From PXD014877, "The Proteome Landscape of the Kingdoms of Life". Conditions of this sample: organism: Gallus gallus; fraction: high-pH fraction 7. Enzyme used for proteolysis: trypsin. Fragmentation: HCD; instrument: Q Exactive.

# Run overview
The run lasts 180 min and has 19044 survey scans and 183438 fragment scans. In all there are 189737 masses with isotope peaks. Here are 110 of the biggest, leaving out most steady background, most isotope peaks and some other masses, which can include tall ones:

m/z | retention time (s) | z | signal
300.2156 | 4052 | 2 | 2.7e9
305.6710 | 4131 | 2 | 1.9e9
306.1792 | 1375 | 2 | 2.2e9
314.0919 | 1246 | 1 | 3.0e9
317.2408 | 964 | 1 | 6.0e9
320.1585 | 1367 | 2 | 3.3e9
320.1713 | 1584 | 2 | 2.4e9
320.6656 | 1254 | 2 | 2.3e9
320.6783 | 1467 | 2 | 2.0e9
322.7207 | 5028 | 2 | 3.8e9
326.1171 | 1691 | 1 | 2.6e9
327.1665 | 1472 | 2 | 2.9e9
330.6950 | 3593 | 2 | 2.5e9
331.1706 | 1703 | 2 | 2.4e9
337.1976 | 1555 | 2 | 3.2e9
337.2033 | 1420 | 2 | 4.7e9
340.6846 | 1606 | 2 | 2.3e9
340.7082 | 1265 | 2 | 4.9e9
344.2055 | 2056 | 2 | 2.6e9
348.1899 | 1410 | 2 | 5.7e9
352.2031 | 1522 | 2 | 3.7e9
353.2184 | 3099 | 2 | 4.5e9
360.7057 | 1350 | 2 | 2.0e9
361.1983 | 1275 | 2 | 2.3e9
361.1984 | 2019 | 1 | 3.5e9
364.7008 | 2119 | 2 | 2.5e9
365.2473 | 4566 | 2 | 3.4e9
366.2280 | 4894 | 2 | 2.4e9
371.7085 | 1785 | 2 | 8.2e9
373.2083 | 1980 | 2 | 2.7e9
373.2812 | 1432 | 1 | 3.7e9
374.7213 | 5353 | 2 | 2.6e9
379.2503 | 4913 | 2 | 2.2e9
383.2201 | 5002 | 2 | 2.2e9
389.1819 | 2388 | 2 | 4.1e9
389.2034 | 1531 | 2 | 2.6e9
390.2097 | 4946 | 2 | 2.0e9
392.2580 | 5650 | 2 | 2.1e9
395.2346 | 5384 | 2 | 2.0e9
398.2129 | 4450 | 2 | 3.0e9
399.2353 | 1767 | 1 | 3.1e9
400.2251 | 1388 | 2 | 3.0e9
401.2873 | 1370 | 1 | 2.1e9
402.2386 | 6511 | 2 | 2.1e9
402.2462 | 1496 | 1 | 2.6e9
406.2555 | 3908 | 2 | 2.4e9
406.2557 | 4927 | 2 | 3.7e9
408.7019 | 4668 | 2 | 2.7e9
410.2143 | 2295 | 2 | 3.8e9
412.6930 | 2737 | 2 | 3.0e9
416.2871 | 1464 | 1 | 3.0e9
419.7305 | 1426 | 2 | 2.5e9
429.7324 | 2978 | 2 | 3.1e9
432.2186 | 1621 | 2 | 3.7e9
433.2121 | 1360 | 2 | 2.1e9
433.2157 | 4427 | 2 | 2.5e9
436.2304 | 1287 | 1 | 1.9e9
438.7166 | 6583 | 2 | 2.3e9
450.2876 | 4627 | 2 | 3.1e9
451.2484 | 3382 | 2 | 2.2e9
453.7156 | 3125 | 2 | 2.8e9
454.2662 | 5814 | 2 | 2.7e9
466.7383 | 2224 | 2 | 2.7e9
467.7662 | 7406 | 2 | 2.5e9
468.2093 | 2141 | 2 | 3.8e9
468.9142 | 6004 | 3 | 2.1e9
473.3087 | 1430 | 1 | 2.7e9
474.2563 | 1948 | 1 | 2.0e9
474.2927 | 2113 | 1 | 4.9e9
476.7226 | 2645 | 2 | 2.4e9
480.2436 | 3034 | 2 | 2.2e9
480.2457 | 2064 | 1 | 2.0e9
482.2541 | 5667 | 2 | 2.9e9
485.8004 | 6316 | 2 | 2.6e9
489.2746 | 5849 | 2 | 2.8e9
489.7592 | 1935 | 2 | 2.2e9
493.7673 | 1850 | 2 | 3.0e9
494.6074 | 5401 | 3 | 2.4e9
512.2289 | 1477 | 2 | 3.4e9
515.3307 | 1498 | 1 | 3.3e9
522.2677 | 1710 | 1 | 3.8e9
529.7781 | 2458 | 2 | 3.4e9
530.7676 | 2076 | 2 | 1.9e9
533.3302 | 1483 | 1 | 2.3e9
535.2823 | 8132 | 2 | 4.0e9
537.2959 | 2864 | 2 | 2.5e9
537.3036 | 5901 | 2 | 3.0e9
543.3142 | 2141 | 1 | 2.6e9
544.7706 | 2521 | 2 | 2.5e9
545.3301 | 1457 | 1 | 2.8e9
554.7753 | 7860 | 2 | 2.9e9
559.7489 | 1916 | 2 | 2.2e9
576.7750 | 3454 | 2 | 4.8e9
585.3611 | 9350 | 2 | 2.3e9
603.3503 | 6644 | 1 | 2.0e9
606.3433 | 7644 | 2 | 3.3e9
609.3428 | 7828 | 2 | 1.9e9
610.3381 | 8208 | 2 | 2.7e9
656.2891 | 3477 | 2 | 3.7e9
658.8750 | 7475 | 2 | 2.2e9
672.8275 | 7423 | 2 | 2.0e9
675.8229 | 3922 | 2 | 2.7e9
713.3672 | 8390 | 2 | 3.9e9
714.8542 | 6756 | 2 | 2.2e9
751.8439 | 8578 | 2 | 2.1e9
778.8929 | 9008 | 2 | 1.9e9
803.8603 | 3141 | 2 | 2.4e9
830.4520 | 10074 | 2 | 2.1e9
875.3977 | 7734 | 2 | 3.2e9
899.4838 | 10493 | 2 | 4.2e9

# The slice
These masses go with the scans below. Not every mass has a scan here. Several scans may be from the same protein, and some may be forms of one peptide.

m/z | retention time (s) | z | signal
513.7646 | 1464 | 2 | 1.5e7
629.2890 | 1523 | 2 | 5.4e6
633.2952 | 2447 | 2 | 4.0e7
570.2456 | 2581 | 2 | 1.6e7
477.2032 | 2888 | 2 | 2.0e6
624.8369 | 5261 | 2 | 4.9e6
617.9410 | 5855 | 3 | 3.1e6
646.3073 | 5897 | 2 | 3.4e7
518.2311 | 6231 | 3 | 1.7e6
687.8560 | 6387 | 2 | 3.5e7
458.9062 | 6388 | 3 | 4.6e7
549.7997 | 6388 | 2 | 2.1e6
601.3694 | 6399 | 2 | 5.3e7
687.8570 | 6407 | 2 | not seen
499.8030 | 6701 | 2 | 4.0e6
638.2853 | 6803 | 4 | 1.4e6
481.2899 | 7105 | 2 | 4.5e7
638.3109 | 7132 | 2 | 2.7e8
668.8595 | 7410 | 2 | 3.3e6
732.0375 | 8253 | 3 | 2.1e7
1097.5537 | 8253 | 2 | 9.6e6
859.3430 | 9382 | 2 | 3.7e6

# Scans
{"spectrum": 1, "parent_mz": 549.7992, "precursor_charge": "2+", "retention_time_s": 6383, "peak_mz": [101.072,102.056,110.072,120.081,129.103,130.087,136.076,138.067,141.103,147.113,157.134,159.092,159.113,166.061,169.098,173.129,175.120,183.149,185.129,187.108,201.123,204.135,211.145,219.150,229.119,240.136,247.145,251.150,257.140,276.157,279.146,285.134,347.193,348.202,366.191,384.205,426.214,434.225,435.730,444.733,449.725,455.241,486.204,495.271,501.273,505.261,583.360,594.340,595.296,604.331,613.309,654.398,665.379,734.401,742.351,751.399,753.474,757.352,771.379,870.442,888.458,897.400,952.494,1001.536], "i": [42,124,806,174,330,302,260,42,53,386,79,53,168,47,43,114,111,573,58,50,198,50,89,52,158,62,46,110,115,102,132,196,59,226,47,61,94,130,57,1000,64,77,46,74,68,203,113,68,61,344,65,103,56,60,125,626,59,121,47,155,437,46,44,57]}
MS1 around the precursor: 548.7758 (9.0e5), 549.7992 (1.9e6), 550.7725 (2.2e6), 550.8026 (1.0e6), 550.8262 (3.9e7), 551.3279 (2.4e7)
Ion assignments:
* 444.73 = y8(2+)
* 110.07 = imm H
* 751.40 = y7
* 183.15 = a2
* 888.46 = y8
* 147.11 = y1
* 604.33 = y6
* 129.10 = y1-H2O
* 130.09 = y1-NH3
* 348.20 = b3
* 505.26 = y5
* 285.13 = internal HF
* 120.08 = imm F
* 870.44 = y8-H2O
* 434.23 = y4
* 102.06 = imm E
* 257.14 = internal HF-CO
* 251.15 = internal IH
* 276.16 = y2
* 211.15 = b2
* 455.24 = internal HFVA
* 495.27 = b4
* 501.27 = y9(2+)
* 594.34 = b5
* 384.21 = internal HFV
* 734.40 = b7-H2O
* 347.19 = y3
* 1001.54 = y9
* 435.73 = y8-H2O(2+)
* 665.38 = b6
* 219.15 = internal FV-CO
* 247.15 = internal FV
* 952.49 = b9
Best match: PIHFVASAEK
Match probability: 99%
Other possibilities: none close
Protein: NF-kappa-B-repressing factor (RCJMB04_31o11, Q5ZHZ7)

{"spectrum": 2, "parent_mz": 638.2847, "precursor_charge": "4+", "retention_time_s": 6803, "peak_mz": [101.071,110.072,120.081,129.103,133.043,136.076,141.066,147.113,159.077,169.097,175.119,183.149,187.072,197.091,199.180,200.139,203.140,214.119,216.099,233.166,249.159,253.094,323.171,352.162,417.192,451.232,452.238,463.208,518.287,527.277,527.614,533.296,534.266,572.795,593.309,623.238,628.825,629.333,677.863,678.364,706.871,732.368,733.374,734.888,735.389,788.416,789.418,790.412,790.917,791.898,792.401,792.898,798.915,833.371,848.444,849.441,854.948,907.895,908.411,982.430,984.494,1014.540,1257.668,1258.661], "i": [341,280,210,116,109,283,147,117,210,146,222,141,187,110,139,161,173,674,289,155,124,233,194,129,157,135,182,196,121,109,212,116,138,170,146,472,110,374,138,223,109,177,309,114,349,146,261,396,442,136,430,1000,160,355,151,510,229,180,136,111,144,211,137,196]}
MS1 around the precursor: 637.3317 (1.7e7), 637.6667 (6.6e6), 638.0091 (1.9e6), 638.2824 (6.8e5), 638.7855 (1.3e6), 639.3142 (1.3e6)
Ion assignments:
* 136.08 = imm Y
* 110.07 = imm H
* 175.12 = y1
* 159.08 = a2
* 463.21 = y4
* 187.07 = b2
* 907.90 = b15(2+)
* 417.19 = y7(2+)
* 133.04 = imm C(cam)
Best match: GELYC[Carbamidomethyl]LPC[Carbamidomethyl]HDK[Carbamidomethyl]MGVPIC[Carbamidomethyl]GAC[Carbamidomethyl]R
Match probability: 25%
Other possibilities: GELYC[Carbamidomethyl]LPC[Carbamidomethyl]H[Carbamidomethyl]DKMGVPIC[Carbamidomethyl]GAC[Carbamidomethyl]R 10%
Protein: LIM and senescent cell antigen-like-containing domain protein 1 (LIMS1, P48059, Homo sapiens) (or a close relative), if the peptide is right

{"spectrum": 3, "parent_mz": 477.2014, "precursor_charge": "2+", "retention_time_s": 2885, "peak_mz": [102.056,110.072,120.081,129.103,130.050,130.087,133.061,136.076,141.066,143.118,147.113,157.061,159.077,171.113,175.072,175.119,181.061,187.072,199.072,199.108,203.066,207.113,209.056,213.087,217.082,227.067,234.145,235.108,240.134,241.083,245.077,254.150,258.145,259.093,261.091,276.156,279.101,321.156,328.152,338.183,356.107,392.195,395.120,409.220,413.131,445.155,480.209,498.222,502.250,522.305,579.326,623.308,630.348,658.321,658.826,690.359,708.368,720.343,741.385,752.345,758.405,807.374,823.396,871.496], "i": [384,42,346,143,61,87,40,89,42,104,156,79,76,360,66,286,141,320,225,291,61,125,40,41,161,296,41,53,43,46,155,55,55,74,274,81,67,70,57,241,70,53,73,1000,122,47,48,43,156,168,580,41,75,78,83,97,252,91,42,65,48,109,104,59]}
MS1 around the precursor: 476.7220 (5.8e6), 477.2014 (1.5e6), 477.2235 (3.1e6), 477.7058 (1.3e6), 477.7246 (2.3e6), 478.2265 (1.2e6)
Ion assignments: no assignments
Best match: not identified

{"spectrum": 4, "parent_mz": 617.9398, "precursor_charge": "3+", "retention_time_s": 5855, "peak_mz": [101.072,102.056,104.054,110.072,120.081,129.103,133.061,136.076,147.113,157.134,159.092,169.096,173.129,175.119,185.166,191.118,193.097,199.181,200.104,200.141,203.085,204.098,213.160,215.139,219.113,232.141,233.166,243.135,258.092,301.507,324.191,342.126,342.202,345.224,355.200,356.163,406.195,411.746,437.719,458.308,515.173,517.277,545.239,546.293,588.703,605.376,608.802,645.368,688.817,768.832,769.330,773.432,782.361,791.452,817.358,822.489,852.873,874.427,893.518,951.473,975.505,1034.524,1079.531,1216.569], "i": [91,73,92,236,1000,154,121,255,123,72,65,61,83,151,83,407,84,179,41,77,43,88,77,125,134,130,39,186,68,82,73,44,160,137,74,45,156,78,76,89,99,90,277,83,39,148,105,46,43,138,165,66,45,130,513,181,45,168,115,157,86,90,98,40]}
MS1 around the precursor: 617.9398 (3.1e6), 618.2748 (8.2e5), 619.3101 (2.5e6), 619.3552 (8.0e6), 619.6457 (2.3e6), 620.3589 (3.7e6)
Ion assignments:
* 120.08 = imm F
* 817.36 = y13(2+)
* 191.12 = a2
* 545.24 = y13(3+)
* 110.07 = imm H
* 769.33 = y12(2+) 13C
* 951.47 = y8
* 175.12 = y1
* 605.38 = y5
* 768.83 = y12(2+)
* 345.22 = y3
* 219.11 = b2
* 232.14 = y2
* 791.45 = y7
* 608.80 = y10(2+)
* 1079.53 = y9
* 101.07 = imm Q
* 458.31 = y4
* 102.06 = imm E
* 258.09 = internal PC[Carbamidomethyl]
* 773.43 = y7-H2O
* 169.10 = internal AP
* 852.87 = y14(2+)
* 688.82 = y11(2+)
Best match: FAPC[Carbamidomethyl]C[Carbamidomethyl]HQC[Carbamidomethyl]GEFIIGR
Match probability: 99%
Other possibilities: none close
Protein: LIM and senescent cell antigen-like-containing domain protein 1 (LIMS1, P48059, Homo sapiens) (or a close relative)

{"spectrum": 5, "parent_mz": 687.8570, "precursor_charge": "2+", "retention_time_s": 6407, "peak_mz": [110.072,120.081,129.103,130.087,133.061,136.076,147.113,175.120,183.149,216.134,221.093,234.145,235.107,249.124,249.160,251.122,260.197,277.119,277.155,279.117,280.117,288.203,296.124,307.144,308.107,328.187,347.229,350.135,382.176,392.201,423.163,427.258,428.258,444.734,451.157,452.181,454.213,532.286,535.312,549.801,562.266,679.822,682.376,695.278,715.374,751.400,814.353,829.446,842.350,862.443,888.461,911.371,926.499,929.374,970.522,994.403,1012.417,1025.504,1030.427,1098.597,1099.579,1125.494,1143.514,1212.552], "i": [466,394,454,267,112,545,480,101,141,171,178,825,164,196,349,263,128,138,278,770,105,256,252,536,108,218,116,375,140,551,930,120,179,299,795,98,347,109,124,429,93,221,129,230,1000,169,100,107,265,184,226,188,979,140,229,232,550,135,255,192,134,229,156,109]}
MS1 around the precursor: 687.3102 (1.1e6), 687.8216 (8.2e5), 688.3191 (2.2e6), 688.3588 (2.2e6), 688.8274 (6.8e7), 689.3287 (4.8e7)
Compared with scan 1, this peptide measures about 276.12 Da heavier. Recurring here: scan 1's y1, y7, y8 and y8(2+).
Ion assignments:
* 147.11 = y1
* 110.07 = imm H
* 129.10 = y1-H2O
* 549.80 = y10(2+)
* 120.08 = imm F
* 444.73 = y8(2+)
* 130.09 = y1-NH3
* 888.46 = y8
* 249.12 = a2
* 1098.60 = y10
* 751.40 = y7
* 277.12 = b2
Best match: FEPIHFVASAEK
Match probability: 90%
Other possibilities: none close
Protein: NF-kappa-B-repressing factor (RCJMB04_31o11, Q5ZHZ7)

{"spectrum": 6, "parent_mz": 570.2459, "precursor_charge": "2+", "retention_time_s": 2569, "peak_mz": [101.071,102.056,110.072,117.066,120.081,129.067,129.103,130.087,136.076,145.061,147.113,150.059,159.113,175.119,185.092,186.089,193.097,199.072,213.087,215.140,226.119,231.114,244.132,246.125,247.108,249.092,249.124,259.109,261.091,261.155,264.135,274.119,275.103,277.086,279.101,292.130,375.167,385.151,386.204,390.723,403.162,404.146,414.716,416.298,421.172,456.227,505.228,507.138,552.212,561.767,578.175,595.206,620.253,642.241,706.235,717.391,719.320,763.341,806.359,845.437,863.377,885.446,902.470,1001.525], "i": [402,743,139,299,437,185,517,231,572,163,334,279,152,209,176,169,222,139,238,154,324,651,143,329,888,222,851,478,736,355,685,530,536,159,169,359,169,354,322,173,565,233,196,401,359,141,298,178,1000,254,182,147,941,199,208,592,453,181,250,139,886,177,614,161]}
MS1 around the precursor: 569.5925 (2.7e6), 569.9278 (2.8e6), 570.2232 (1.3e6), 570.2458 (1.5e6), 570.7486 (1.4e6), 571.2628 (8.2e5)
Ion assignments:
* 620.25 = y5
* 863.38 = y8
* 249.12 = a2
* 102.06 = a1
* 403.16 = b4-H2O
* 274.12 = internal FGS-H2O
* 129.10 = y1-H2O
* 259.11 = b2-H2O
* 719.32 = y6
* 120.08 = imm F
* 292.13 = internal FGS
* 421.17 = b4
* 261.16 = y2
* 147.11 = y1
* 505.23 = y4
* 806.36 = y7
* 130.09 = y1-NH3
* 244.13 = y2-NH3
Best match: EFGSVDDENK
Match probability: 99%
Other possibilities: none close
Protein: Kinesin light chain (KLC1, A0A8V0YUH1)

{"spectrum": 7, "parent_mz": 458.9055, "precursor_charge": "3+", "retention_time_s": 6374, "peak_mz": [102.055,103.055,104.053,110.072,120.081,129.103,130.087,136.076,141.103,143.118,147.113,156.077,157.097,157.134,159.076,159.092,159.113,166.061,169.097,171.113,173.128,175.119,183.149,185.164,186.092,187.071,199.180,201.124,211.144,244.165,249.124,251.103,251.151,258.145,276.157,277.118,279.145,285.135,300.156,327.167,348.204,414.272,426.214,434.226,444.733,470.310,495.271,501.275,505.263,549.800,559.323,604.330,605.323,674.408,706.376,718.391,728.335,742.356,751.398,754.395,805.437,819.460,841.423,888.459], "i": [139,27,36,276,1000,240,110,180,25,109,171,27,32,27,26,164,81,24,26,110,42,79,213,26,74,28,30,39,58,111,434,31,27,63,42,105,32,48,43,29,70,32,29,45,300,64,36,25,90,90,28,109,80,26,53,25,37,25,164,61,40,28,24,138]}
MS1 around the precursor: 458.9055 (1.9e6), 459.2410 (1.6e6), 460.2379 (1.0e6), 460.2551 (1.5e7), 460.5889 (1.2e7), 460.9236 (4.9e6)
The same neutral mass as scan 5, in a different charge state. Shared peaks include that scan's b2, y1, y7, y8, y8(2+) and y10(2+).
Ion assignments:
* 120.08 = imm F
* 249.12 = a2
* 444.73 = y8(2+)
* 110.07 = imm H
* 129.10 = y1-H2O
* 183.15 = internal PI-CO
* 147.11 = y1
* 751.40 = y7
* 102.06 = imm E
* 888.46 = y8
* 130.09 = y1-NH3
* 171.11 = internal VA
* 143.12 = internal VA-CO
* 604.33 = y6
* 277.12 = b2
* 505.26 = y5
* 549.80 = y10(2+)
* 605.32 = y11-H2O(2+)
* 348.20 = internal PIH
* 258.15 = y2-H2O
* 211.14 = internal PI
* 285.14 = internal HF
* 434.23 = y4
* 276.16 = y2
* 495.27 = internal PIHF
* 251.15 = internal IH
* 159.08 = internal AS
* 501.28 = y9(2+)
Best match: FEPIHFVASAEK
Match probability: 99%
Other possibilities: none close
Protein: NF-kappa-B-repressing factor (RCJMB04_31o11, Q5ZHZ7)

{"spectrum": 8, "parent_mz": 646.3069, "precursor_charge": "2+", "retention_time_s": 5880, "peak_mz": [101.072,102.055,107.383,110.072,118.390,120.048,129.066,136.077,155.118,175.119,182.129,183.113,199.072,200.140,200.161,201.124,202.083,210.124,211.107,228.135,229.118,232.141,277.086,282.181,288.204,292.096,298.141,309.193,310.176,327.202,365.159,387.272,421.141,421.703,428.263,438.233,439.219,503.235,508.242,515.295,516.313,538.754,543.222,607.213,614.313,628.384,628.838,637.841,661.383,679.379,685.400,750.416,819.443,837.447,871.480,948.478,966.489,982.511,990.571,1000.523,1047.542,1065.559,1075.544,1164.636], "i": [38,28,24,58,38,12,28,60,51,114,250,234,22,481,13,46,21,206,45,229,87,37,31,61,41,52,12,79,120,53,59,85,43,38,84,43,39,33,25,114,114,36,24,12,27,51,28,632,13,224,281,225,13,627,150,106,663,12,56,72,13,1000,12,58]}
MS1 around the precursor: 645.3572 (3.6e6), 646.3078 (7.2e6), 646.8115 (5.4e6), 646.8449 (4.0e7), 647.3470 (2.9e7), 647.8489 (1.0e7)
Ion assignments:
* 685.40 = y7
* 871.48 = y8
* 175.12 = y1
* 515.30 = y5
* 428.26 = y4
* 1000.52 = y9
* 292.10 = b3
* 628.38 = y6
* 421.14 = b4
* 232.14 = y2
* 102.06 = imm E
* 543.22 = b5-CH4SO
* 982.51 = y9-H2O
Best match: SGM[Oxidation]EWGLSPVGR
Match probability: 90%
Other possibilities: none close
Protein: Cytochrome c oxidase subunit 7B, mitochondrial (COX7B, A0A8V0YNA8)
Likely co-fragmented peptide: QVVESAYEVIR (2+, m/z 646.84): b2 228.14, y2 288.20, b3 327.20, y3 387.27, y4 516.31, b6 614.31, y5 679.38, y6 750.42, y7 837.45, y8 966.49, y9 1065.56, y10 1164.64

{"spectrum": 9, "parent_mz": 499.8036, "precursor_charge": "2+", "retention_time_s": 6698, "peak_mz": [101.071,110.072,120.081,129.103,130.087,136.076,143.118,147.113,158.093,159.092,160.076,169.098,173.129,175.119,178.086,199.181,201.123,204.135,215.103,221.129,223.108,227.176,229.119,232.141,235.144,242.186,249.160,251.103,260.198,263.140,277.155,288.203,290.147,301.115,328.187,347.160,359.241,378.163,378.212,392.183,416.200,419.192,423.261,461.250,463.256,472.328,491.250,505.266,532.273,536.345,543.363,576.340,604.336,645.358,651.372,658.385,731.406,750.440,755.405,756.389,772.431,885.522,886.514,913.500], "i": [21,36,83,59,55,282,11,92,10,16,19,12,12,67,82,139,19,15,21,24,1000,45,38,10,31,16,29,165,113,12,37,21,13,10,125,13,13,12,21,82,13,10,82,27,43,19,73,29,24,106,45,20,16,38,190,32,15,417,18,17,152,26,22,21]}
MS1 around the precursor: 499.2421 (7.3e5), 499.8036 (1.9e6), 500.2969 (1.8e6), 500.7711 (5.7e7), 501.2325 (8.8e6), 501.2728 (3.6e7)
Ion assignments:
* 772.43 = y7
* 199.18 = a2
* 175.12 = y1
* 543.36 = y5
* 227.18 = b2
* 658.39 = y6
* 885.52 = y8
* 378.21 = y7-NH3(2+)
* 288.20 = y2
* 472.33 = y4
* 755.41 = y7-NH3
* 359.24 = y3
* 158.09 = y1-NH3
Best match: LLNDALAIR
Match probability: 90%
Other possibilities: none close
Protein: Kinesin light chain (KLC1, A0A8V0YUH1) (or a close relative)

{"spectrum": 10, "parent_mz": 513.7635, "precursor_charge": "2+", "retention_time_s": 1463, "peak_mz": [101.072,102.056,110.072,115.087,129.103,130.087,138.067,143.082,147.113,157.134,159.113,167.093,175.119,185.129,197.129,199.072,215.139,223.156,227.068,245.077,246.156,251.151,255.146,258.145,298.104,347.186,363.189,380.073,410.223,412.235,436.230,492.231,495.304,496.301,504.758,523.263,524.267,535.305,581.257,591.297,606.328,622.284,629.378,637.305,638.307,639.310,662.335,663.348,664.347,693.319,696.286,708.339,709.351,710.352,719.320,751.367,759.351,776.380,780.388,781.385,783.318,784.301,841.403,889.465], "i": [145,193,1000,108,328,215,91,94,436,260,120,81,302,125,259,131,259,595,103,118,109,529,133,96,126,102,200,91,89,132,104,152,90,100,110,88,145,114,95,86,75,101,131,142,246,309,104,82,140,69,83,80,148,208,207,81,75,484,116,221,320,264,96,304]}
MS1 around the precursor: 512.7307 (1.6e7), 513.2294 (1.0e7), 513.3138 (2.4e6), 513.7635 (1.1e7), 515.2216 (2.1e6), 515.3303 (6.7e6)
Ion assignments:
* 110.07 = imm H
* 223.16 = a2
* 251.15 = b2
* 776.38 = y7
* 147.11 = y1
* 129.10 = y1-H2O
* 889.47 = y8
* 130.09 = y1-NH3
* 363.19 = y3
* 102.06 = imm E
* 492.23 = y4
* 664.35 = b6
* 535.31 = b5
* 504.76 = parent-H2O(2+)
* 436.23 = b4
* 662.34 = y6
* 347.19 = b3-H2O
* 258.15 = y2-H2O
* 591.30 = y5
* 751.37 = b7
* 759.35 = y7-NH3
Best match: HLNAVESEK
Match probability: 99%
Other possibilities: none close
Protein: Kinesin light chain (KLC1, A0A8V0YUH1)

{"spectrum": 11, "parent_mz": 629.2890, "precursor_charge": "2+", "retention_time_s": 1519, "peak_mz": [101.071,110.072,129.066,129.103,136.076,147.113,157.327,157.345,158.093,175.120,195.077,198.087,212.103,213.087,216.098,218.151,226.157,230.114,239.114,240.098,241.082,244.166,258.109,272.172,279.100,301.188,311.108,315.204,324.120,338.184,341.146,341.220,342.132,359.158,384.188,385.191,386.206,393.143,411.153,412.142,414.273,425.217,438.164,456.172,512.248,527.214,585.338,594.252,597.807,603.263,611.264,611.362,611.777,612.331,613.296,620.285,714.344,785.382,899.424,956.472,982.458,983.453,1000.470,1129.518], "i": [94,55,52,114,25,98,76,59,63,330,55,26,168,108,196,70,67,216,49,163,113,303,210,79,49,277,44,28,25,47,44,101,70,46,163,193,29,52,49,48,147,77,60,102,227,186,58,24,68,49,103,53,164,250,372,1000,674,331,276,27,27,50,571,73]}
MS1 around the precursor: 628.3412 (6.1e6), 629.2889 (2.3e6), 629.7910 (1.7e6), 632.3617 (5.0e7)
Ion assignments:
* 620.29 = parent-H2O(2+)
* 714.34 = y6
* 1000.47 = y9
* 613.30 = y5
* 785.38 = y7
* 175.12 = y1
* 899.42 = y8
* 512.25 = y4
* 230.11 = a2
* 258.11 = b2
* 216.10 = internal TN
* 527.21 = b5-NH3
* 384.19 = y7-H2O(2+)
* 240.10 = b2-H2O
* 241.08 = b2-NH3
* 456.17 = b4-NH3
* 101.07 = a1
* 425.22 = y3
* 1129.52 = y10
* 342.13 = b3-NH3
* 158.09 = y1-NH3
* 983.45 = y9-NH3
* 338.18 = y2
* 359.16 = b3
* 341.15 = b3-H2O
* 982.46 = y9-H2O
* 198.09 = internal TN-H2O
* 136.08 = imm Y
Best match: QETNATTSSYR
Match probability: 99%
Other possibilities: none close
Protein: MUM1 like 1 (MUM1L1, F1NYK8)

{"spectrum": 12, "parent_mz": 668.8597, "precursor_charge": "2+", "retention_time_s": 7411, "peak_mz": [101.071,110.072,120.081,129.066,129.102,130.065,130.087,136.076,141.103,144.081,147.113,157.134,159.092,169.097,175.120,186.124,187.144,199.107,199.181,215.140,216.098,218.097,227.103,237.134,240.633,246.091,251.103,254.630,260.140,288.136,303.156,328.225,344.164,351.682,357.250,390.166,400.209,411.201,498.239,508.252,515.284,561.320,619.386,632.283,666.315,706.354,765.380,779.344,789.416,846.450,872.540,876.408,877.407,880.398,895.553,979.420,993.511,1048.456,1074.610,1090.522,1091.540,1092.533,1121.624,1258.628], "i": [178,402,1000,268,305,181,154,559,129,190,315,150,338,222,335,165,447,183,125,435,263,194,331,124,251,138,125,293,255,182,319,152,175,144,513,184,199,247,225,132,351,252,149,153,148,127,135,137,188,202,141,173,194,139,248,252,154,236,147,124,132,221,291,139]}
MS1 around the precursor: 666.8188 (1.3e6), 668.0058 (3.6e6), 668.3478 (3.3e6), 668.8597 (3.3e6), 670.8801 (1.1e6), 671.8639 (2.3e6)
Ion assignments:
* 136.08 = imm Y
* 357.25 = y3
* 147.11 = y1
* 129.10 = y1-H2O
* 1121.62 = y9
* 216.10 = b2
* 561.32 = y9(2+)
* 130.09 = y1-NH3
* 619.39 = y5
Best match: TNPEYIYVPLK
Match probability: 90%
Other possibilities: none close
Protein: NF-kappa-B-repressing factor (RCJMB04_31o11, Q5ZHZ7)

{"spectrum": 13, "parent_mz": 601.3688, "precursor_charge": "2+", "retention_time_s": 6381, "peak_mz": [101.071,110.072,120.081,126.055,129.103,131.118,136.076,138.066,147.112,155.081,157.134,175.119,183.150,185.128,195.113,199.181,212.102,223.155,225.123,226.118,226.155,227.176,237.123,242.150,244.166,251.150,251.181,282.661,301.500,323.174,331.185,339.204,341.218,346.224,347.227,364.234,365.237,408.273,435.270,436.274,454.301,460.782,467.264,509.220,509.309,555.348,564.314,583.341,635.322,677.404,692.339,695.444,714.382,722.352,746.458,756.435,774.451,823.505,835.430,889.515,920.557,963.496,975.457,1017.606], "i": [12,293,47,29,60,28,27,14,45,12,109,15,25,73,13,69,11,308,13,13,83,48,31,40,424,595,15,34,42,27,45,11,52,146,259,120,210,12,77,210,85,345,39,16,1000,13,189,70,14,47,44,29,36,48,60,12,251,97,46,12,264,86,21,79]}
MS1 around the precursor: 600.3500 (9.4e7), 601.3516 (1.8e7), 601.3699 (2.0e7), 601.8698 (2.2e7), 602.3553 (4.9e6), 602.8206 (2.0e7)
Ion assignments:
* 509.31 = y5
* 244.17 = y2
* 460.78 = y9(2+)
* 920.56 = y9
* 157.13 = a2
* 823.51 = y8
* 226.16 = y2-H2O
* 1017.61 = y10
* 185.13 = b2
* 129.10 = y1-H2O
* 341.22 = y3
* 147.11 = y1
Best match: AIPPSVKPAPPK
Match probability: 65%
Other possibilities: AIPPPVKPASPK 30%
Protein: RNA-directed DNA polymerase (VITISV_029689, A5BJR2, Vitis vinifera), if the peptide is right

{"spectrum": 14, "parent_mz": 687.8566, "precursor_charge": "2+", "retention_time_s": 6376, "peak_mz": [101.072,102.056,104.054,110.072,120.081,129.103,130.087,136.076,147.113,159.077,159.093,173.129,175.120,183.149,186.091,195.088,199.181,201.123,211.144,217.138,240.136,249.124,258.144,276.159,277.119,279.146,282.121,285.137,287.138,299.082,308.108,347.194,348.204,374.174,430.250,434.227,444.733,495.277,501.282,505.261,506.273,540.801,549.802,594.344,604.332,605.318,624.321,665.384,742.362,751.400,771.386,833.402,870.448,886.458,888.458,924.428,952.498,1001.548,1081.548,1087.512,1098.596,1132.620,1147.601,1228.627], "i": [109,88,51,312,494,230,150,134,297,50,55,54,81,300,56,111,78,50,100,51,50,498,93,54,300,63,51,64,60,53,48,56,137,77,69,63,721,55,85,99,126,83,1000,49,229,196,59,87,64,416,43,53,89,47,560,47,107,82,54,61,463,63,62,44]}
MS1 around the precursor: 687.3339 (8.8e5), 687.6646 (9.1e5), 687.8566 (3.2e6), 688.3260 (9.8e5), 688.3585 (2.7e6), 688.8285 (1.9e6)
The same precursor as scan 5. Recurring here: that scan's b2, y1, y7, y8, y8(2+), y10 and y10(2+).
Ion assignments:
* 549.80 = y10(2+)
* 444.73 = y8(2+)
* 888.46 = y8
* 249.12 = a2
* 120.08 = imm F
* 1098.60 = y10
* 751.40 = y7
* 110.07 = imm H
* 183.15 = internal PI-CO
* 277.12 = b2
* 147.11 = y1
* 129.10 = y1-H2O
* 604.33 = y6
* 605.32 = y11-H2O(2+)
* 130.09 = y1-NH3
* 348.20 = internal PIH
* 211.14 = internal PI
* 505.26 = y5
* 258.14 = y2-H2O
* 870.45 = b7
* 102.06 = imm E
* 665.38 = internal PIHFVA
* 501.28 = y9(2+)
* 540.80 = y10-H2O(2+)
* 1001.55 = y9
* 374.17 = b3
* 285.14 = internal HF
* 434.23 = y4
* 624.32 = b5
* 347.19 = y3
* 495.28 = internal PIHF
* 276.16 = y2
* 1081.55 = b10-H2O
* 159.08 = internal AS
* 594.34 = internal PIHFV
* 771.39 = b6
Best match: FEPIHFVASAEK
Match probability: 99%
Other possibilities: none close
Protein: NF-kappa-B-repressing factor (RCJMB04_31o11, Q5ZHZ7)

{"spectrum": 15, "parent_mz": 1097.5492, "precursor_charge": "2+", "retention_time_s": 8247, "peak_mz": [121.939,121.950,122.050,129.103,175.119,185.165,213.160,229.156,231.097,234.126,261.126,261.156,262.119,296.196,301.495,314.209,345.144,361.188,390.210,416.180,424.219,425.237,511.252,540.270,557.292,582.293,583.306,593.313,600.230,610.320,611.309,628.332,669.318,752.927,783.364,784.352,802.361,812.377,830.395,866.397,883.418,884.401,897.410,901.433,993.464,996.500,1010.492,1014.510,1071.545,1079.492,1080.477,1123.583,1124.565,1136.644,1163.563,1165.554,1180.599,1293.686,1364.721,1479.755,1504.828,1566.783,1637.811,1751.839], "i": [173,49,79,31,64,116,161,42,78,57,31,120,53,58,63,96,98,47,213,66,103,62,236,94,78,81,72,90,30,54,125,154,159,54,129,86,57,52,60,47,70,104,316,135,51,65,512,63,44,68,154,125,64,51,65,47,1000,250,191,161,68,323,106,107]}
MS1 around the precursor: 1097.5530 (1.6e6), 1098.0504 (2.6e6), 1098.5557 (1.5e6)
Ion assignments:
* 1180.60 = y11
* 1010.49 = y9
* 1566.78 = y15
* 897.41 = y8
* 1293.69 = y12
* 511.25 = y4
* 1364.72 = y13
* 213.16 = b2
* 1479.76 = y14
* 669.32 = y6
* 628.33 = b6
* 901.43 = b9
* 783.36 = y7
* 611.31 = b6-NH3
* 1123.58 = y10
* 261.16 = y2
* 185.17 = a2
* 1751.84 = y17
* 1637.81 = y16
* 884.40 = b9-NH3
* 424.22 = y3
* 345.14 = internal TEN
* 314.21 = b3
* 540.27 = b5-NH3
* 582.29 = y5
* 557.29 = b5
* 231.10 = internal TE
* 883.42 = b9-H2O
* 416.18 = internal TENA
* 996.50 = b10-H2O
* 1163.56 = y11-NH3
* 1014.51 = b10
* 425.24 = b4-H2O
* 830.40 = b8
* 296.20 = b3-H2O
* 610.32 = b6-H2O
* 812.38 = b8-H2O
* 993.46 = y9-NH3
* 1071.55 = b11
* 129.10 = y1-H2O
Best match: VLTENASDAIGILNNSASYNK
Match probability: 99%
Other possibilities: none close
Protein: NF-kappa-B-repressing factor (RCJMB04_31o11, Q5ZHZ7)

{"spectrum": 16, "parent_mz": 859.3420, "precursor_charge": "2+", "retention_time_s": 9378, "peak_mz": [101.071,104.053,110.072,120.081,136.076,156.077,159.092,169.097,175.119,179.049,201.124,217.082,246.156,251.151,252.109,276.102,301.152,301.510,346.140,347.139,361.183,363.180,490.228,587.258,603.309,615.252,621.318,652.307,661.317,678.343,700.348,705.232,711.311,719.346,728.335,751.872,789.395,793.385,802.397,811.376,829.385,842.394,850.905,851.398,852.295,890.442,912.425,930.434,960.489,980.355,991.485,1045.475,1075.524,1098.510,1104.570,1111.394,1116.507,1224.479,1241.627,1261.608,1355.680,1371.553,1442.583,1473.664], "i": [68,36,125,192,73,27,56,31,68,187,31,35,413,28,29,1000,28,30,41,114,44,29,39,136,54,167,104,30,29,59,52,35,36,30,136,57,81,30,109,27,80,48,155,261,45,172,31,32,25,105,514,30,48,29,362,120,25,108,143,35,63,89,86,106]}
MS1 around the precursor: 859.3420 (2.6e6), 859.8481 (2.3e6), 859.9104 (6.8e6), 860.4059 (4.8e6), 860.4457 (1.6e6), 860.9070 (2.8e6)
Ion assignments:
* 276.10 = y2
* 120.08 = imm F
* 179.05 = y1
* 110.07 = imm H
* 1111.39 = b8
* 347.14 = y3
* 1224.48 = b9
* 980.36 = b7
* 1371.55 = b10
* 1442.58 = b11
* 136.08 = imm Y
* 101.07 = imm Q
* 852.30 = b6
* 104.05 = imm M
* 705.23 = b5
Best match: YC[Carbamidomethyl]EHDFQMLFAPC[Carbamidomethyl]
Match probability: 99%
Other possibilities: none close
Protein: LIM and senescent cell antigen-like-containing domain protein 1 (LIMS1, P48059, Homo sapiens) (or a close relative)

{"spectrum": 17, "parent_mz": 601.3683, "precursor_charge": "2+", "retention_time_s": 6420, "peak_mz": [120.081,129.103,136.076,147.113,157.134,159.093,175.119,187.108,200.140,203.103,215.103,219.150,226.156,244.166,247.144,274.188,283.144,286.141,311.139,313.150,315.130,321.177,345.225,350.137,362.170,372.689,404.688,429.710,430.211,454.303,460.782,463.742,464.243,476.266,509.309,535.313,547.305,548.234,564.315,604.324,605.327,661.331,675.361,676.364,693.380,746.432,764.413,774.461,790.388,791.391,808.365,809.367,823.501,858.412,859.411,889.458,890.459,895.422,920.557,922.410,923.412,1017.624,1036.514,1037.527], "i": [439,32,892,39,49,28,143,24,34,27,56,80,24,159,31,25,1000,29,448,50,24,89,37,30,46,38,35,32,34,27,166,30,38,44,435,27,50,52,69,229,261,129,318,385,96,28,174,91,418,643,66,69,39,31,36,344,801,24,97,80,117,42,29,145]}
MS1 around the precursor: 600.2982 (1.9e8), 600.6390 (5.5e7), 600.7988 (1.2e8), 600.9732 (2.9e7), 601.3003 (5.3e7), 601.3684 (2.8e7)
Ion assignments:
* 509.31 = y10(2+)
* 460.78 = y9(2+)
* 244.17 = y2
* 920.56 = y9
* 157.13 = a2
* 147.11 = y1
* 823.50 = y8
* 129.10 = y1-H2O
* 226.16 = y2-H2O
Best match: AIPPPVKPASPK
Match probability: 50%
Other possibilities: AIPPSVKPAPPK 10%

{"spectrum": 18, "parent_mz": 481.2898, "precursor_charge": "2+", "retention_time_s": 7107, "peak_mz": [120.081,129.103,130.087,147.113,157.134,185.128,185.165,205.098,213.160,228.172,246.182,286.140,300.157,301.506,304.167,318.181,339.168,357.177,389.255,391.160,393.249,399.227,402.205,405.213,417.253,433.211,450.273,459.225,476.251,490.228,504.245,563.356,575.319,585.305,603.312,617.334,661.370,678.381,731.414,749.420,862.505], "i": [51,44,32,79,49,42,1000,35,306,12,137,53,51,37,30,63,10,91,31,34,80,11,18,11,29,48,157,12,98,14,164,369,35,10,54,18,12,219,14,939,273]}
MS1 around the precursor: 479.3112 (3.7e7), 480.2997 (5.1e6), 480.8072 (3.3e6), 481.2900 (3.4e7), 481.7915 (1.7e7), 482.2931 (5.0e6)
Ion assignments:
* 185.17 = a2
* 749.42 = y7
* 563.36 = y5
* 213.16 = b2
* 862.51 = y8
* 678.38 = y6
* 450.27 = y4
* 246.18 = y2
* 357.18 = internal ADIG
* 393.25 = y3
* 147.11 = y1
* 318.18 = internal IGF
* 286.14 = internal DIG
* 120.08 = imm F
* 300.16 = internal LAD
* 157.13 = internal LA-CO
* 433.21 = internal DIGF
* 129.10 = y1-H2O
* 185.13 = internal LA
* 205.10 = internal GF
* 130.09 = y1-NH3
* 304.17 = internal GFV
* 417.25 = internal IGFV
* 731.41 = y7-H2O
* 228.17 = y2-H2O
* 399.23 = b4
Best match: VLADIGFVK
Match probability: 99%
Other possibilities: none close
Protein: LIM and senescent cell antigen-like-containing domain protein 1 (LIMS1, P48059, Homo sapiens) (or a close relative)

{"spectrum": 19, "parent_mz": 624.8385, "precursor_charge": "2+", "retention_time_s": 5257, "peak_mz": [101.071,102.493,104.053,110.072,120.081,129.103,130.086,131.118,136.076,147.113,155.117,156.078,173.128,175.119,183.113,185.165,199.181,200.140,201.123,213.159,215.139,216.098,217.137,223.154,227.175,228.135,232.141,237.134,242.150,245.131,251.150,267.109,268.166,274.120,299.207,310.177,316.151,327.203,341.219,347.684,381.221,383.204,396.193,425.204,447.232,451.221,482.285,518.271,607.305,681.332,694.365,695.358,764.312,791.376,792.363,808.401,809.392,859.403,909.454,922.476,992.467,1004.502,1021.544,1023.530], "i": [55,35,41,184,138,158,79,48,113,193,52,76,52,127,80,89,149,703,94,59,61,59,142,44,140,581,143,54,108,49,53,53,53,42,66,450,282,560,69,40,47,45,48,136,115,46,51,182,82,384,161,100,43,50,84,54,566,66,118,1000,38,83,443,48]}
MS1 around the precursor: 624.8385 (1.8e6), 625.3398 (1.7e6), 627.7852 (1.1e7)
Ion assignments:
* 922.48 = y8
* 200.14 = a2
* 228.14 = b2
* 809.39 = y7
* 327.20 = b3
* 310.18 = b3-NH3
* 1021.54 = y9
* 681.33 = y6
* 518.27 = y5
* 232.14 = y2
* 175.12 = y1
* 447.23 = y4
* 136.08 = imm Y
* 242.15 = internal IQ
* 185.17 = internal LV-CO
* 792.36 = y7-NH3
* 341.22 = internal VIQ
* 299.21 = a3
* 216.10 = internal SQ
* 213.16 = internal LV
* 101.07 = imm Q
* 791.38 = y7-H2O
* 396.19 = y7-H2O(2+)
Best match: NLVIQYASQGR
Match probability: 99%
Other possibilities: none close
Protein: Kinesin light chain (KLC1, A0A8V0YUH1) (or a close relative)

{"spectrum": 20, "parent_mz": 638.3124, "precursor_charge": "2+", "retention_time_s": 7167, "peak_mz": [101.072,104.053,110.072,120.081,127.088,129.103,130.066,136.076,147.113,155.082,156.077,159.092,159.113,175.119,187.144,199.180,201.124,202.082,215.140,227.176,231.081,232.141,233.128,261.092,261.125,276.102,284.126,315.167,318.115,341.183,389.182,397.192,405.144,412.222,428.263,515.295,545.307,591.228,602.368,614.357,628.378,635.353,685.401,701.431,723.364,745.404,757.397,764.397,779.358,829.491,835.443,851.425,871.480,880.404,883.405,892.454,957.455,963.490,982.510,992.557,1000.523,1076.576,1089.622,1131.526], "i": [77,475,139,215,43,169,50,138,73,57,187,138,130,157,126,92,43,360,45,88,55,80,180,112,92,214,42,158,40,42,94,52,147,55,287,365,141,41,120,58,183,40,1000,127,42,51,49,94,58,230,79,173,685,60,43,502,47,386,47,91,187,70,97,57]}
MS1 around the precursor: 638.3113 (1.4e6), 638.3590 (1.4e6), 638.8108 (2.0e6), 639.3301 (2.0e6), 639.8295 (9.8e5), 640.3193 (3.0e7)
Relative to scan 8, the neutral mass is about 15.99 Da lighter. The peaks in common include that scan's y1, y2, y4, y5, y6, y7, y8 and y9. Moved by the same mass: scan 8's b3 to 276.10, b4 to 405.14.
Ion assignments:
* 685.40 = y7
* 871.48 = y8
* 104.05 = imm M
* 515.30 = y5
* 428.26 = y4
* 276.10 = b3
* 1000.52 = y9
* 628.38 = y6
* 175.12 = y1
* 405.14 = b4
* 159.09 = imm W
* 261.09 = internal ME
* 232.14 = y2
* 982.51 = y9-H2O
* 201.12 = internal LS
* 341.18 = internal SPVG
* 591.23 = b5
* 318.12 = internal GME
Best match: SGMEWGLSPVGR
Match probability: 99%
Other possibilities: none close
Protein: Cytochrome c oxidase subunit 7B, mitochondrial (COX7B, A0A8V0YNA8)

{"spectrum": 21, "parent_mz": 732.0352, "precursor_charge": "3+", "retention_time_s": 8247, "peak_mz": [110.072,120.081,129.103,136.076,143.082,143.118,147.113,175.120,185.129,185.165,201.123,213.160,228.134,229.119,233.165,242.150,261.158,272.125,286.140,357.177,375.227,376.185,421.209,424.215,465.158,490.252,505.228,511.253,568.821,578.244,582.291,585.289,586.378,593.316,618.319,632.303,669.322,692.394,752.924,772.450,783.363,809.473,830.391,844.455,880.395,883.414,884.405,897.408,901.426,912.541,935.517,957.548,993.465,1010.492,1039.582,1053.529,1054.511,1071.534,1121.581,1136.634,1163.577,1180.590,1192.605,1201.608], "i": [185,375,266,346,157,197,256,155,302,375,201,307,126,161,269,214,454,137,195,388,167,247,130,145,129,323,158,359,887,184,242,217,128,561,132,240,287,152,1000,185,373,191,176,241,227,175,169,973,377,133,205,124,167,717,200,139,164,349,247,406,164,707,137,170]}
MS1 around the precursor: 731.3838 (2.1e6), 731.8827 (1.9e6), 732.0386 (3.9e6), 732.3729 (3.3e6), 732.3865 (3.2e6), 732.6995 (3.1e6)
The same neutral mass as scan 15, in a different charge state and at about the same time. The peaks in common include that scan's y3, y4, y5, y6, y7, y8, y9 and y11.
Ion assignments:
* 897.41 = y8
* 1010.49 = y9
* 1180.59 = y11
* 261.16 = y2
* 357.18 = internal DAIG
* 901.43 = b9
* 185.17 = a2
* 783.36 = y7
* 511.25 = y4
* 1071.53 = b11
* 136.08 = imm Y
* 213.16 = b2
* 185.13 = internal AI
* 669.32 = y6
* 129.10 = y1-H2O
* 147.11 = y1
* 582.29 = y5
* 242.15 = internal AIG
* 830.39 = b8
* 883.41 = b9-H2O
* 884.41 = b9-NH3
* 993.47 = y9-NH3
* 1163.58 = y11-NH3
* 1054.51 = b11-NH3
* 424.22 = y3
* 1053.53 = b11-H2O
* 228.13 = internal LN
Best match: VLTENASDAIGILNNSASYNK
Match probability: 99%
Other possibilities: none close
Protein: NF-kappa-B-repressing factor (RCJMB04_31o11, Q5ZHZ7)

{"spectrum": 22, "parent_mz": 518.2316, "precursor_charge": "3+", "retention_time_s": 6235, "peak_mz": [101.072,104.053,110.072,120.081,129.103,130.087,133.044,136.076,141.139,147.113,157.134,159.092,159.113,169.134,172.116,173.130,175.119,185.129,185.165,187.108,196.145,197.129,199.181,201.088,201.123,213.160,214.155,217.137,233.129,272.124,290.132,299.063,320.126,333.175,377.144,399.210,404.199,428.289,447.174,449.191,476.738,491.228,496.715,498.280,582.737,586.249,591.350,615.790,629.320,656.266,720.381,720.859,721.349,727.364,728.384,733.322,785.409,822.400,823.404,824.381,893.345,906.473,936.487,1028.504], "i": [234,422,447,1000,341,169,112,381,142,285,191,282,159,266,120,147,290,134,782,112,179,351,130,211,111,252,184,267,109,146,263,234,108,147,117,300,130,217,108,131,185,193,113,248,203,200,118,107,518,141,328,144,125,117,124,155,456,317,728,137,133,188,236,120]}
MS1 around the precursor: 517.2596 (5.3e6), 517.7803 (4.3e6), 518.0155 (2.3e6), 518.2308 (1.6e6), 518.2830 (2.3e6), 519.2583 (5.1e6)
Ion assignments:
* 120.08 = imm F
* 110.07 = imm H
* 175.12 = y1
* 101.07 = a1
* 582.74 = y9(2+)
* 586.25 = y4
* 214.16 = a2
* 733.32 = y5
* 272.12 = internal GDV
* 656.27 = y10(2+)
* 893.35 = y6
* 449.19 = y3
* 496.72 = y7(2+)
* 133.04 = imm C(cam)
* 447.17 = y6(2+)
Best match: QLFGDVC[Carbamidomethyl]FHC[Carbamidomethyl]NR
Match probability: 98%
Other possibilities: none close
Protein: LIM and senescent cell antigen-like-containing domain protein 1 (LIMS1, P48059, Homo sapiens)

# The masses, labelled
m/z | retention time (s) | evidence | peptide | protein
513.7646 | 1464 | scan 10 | HLNAVESEK | KLC1
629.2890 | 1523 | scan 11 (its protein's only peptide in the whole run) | QETNATTSSYR | MUM1L1 (rests on one peptide)
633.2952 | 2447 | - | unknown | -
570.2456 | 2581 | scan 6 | EFGSVDDENK | KLC1
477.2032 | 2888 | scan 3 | unknown | -
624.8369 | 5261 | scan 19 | NLVIQYASQGR | KLC1 (or a close relative)
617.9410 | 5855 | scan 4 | FAPC[Carbamidomethyl]C[Carbamidomethyl]HQC[Carbamidomethyl]GEFIIGR | LIMS1 (or a close relative)
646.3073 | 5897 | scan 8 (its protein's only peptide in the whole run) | SGM[Oxidation]EWGLSPVGR | COX7B (rests on one peptide)
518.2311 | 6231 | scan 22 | QLFGDVC[Carbamidomethyl]FHC[Carbamidomethyl]NR | LIMS1
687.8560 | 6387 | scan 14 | FEPIHFVASAEK | NF-kappa-B-repressing factor (Q5ZHZ7)
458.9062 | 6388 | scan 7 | FEPIHFVASAEK | NF-kappa-B-repressing factor (Q5ZHZ7)
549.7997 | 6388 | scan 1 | PIHFVASAEK | NF-kappa-B-repressing factor (Q5ZHZ7)
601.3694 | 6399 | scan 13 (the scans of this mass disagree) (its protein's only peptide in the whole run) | AIPPSVKPAPPK (uncertain) | RNA-directed DNA polymerase (A5BJR2), if the peptide is right (rests on one peptide)
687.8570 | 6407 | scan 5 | FEPIHFVASAEK | NF-kappa-B-repressing factor (Q5ZHZ7)
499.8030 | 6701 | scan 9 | LLNDALAIR | KLC1 (or a close relative)
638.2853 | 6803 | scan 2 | GELYC[Carbamidomethyl]LPC[Carbamidomethyl]HDK[Carbamidomethyl]MGVPIC[Carbamidomethyl]GAC[Carbamidomethyl]R (only a guess) | LIMS1 (or a close relative), if the peptide is right
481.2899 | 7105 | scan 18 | VLADIGFVK | LIMS1 (or a close relative)
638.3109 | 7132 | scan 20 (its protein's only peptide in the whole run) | SGMEWGLSPVGR | COX7B (rests on one peptide)
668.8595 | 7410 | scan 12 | TNPEYIYVPLK | NF-kappa-B-repressing factor (Q5ZHZ7)
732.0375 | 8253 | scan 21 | VLTENASDAIGILNNSASYNK | NF-kappa-B-repressing factor (Q5ZHZ7)
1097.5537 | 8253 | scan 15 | VLTENASDAIGILNNSASYNK | NF-kappa-B-repressing factor (Q5ZHZ7)
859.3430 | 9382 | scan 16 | YC[Carbamidomethyl]EHDFQMLFAPC[Carbamidomethyl] | LIMS1 (or a close relative)

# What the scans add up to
- Scans 1, 5, 7, 12, 14, 15 and 21: 4 peptides of NF-kappa-B-repressing factor (RCJMB04_31o11, Q5ZHZ7). These scans cover residues 129-140, 282-292 and 418-438 of its 768 residues.
- Scans 4, 16, 18 and 22: 4 peptides of LIM and senescent cell antigen-like-containing domain protein 1 (LIMS1, P48059, Homo sapiens). These scans cover residues 58-81, 103-111 and 246-257 of its 325 residues. 3 of the peptides could also come from a close relative. Scan 2 may belong here too.
- Scans 6, 9, 10 and 19: 4 peptides of Kinesin light chain (KLC1, A0A8V0YUH1). These scans cover residues 95-103, 218-228, 277-285 and 415-424 of its 628 residues. 2 of the peptides could also come from a close relative.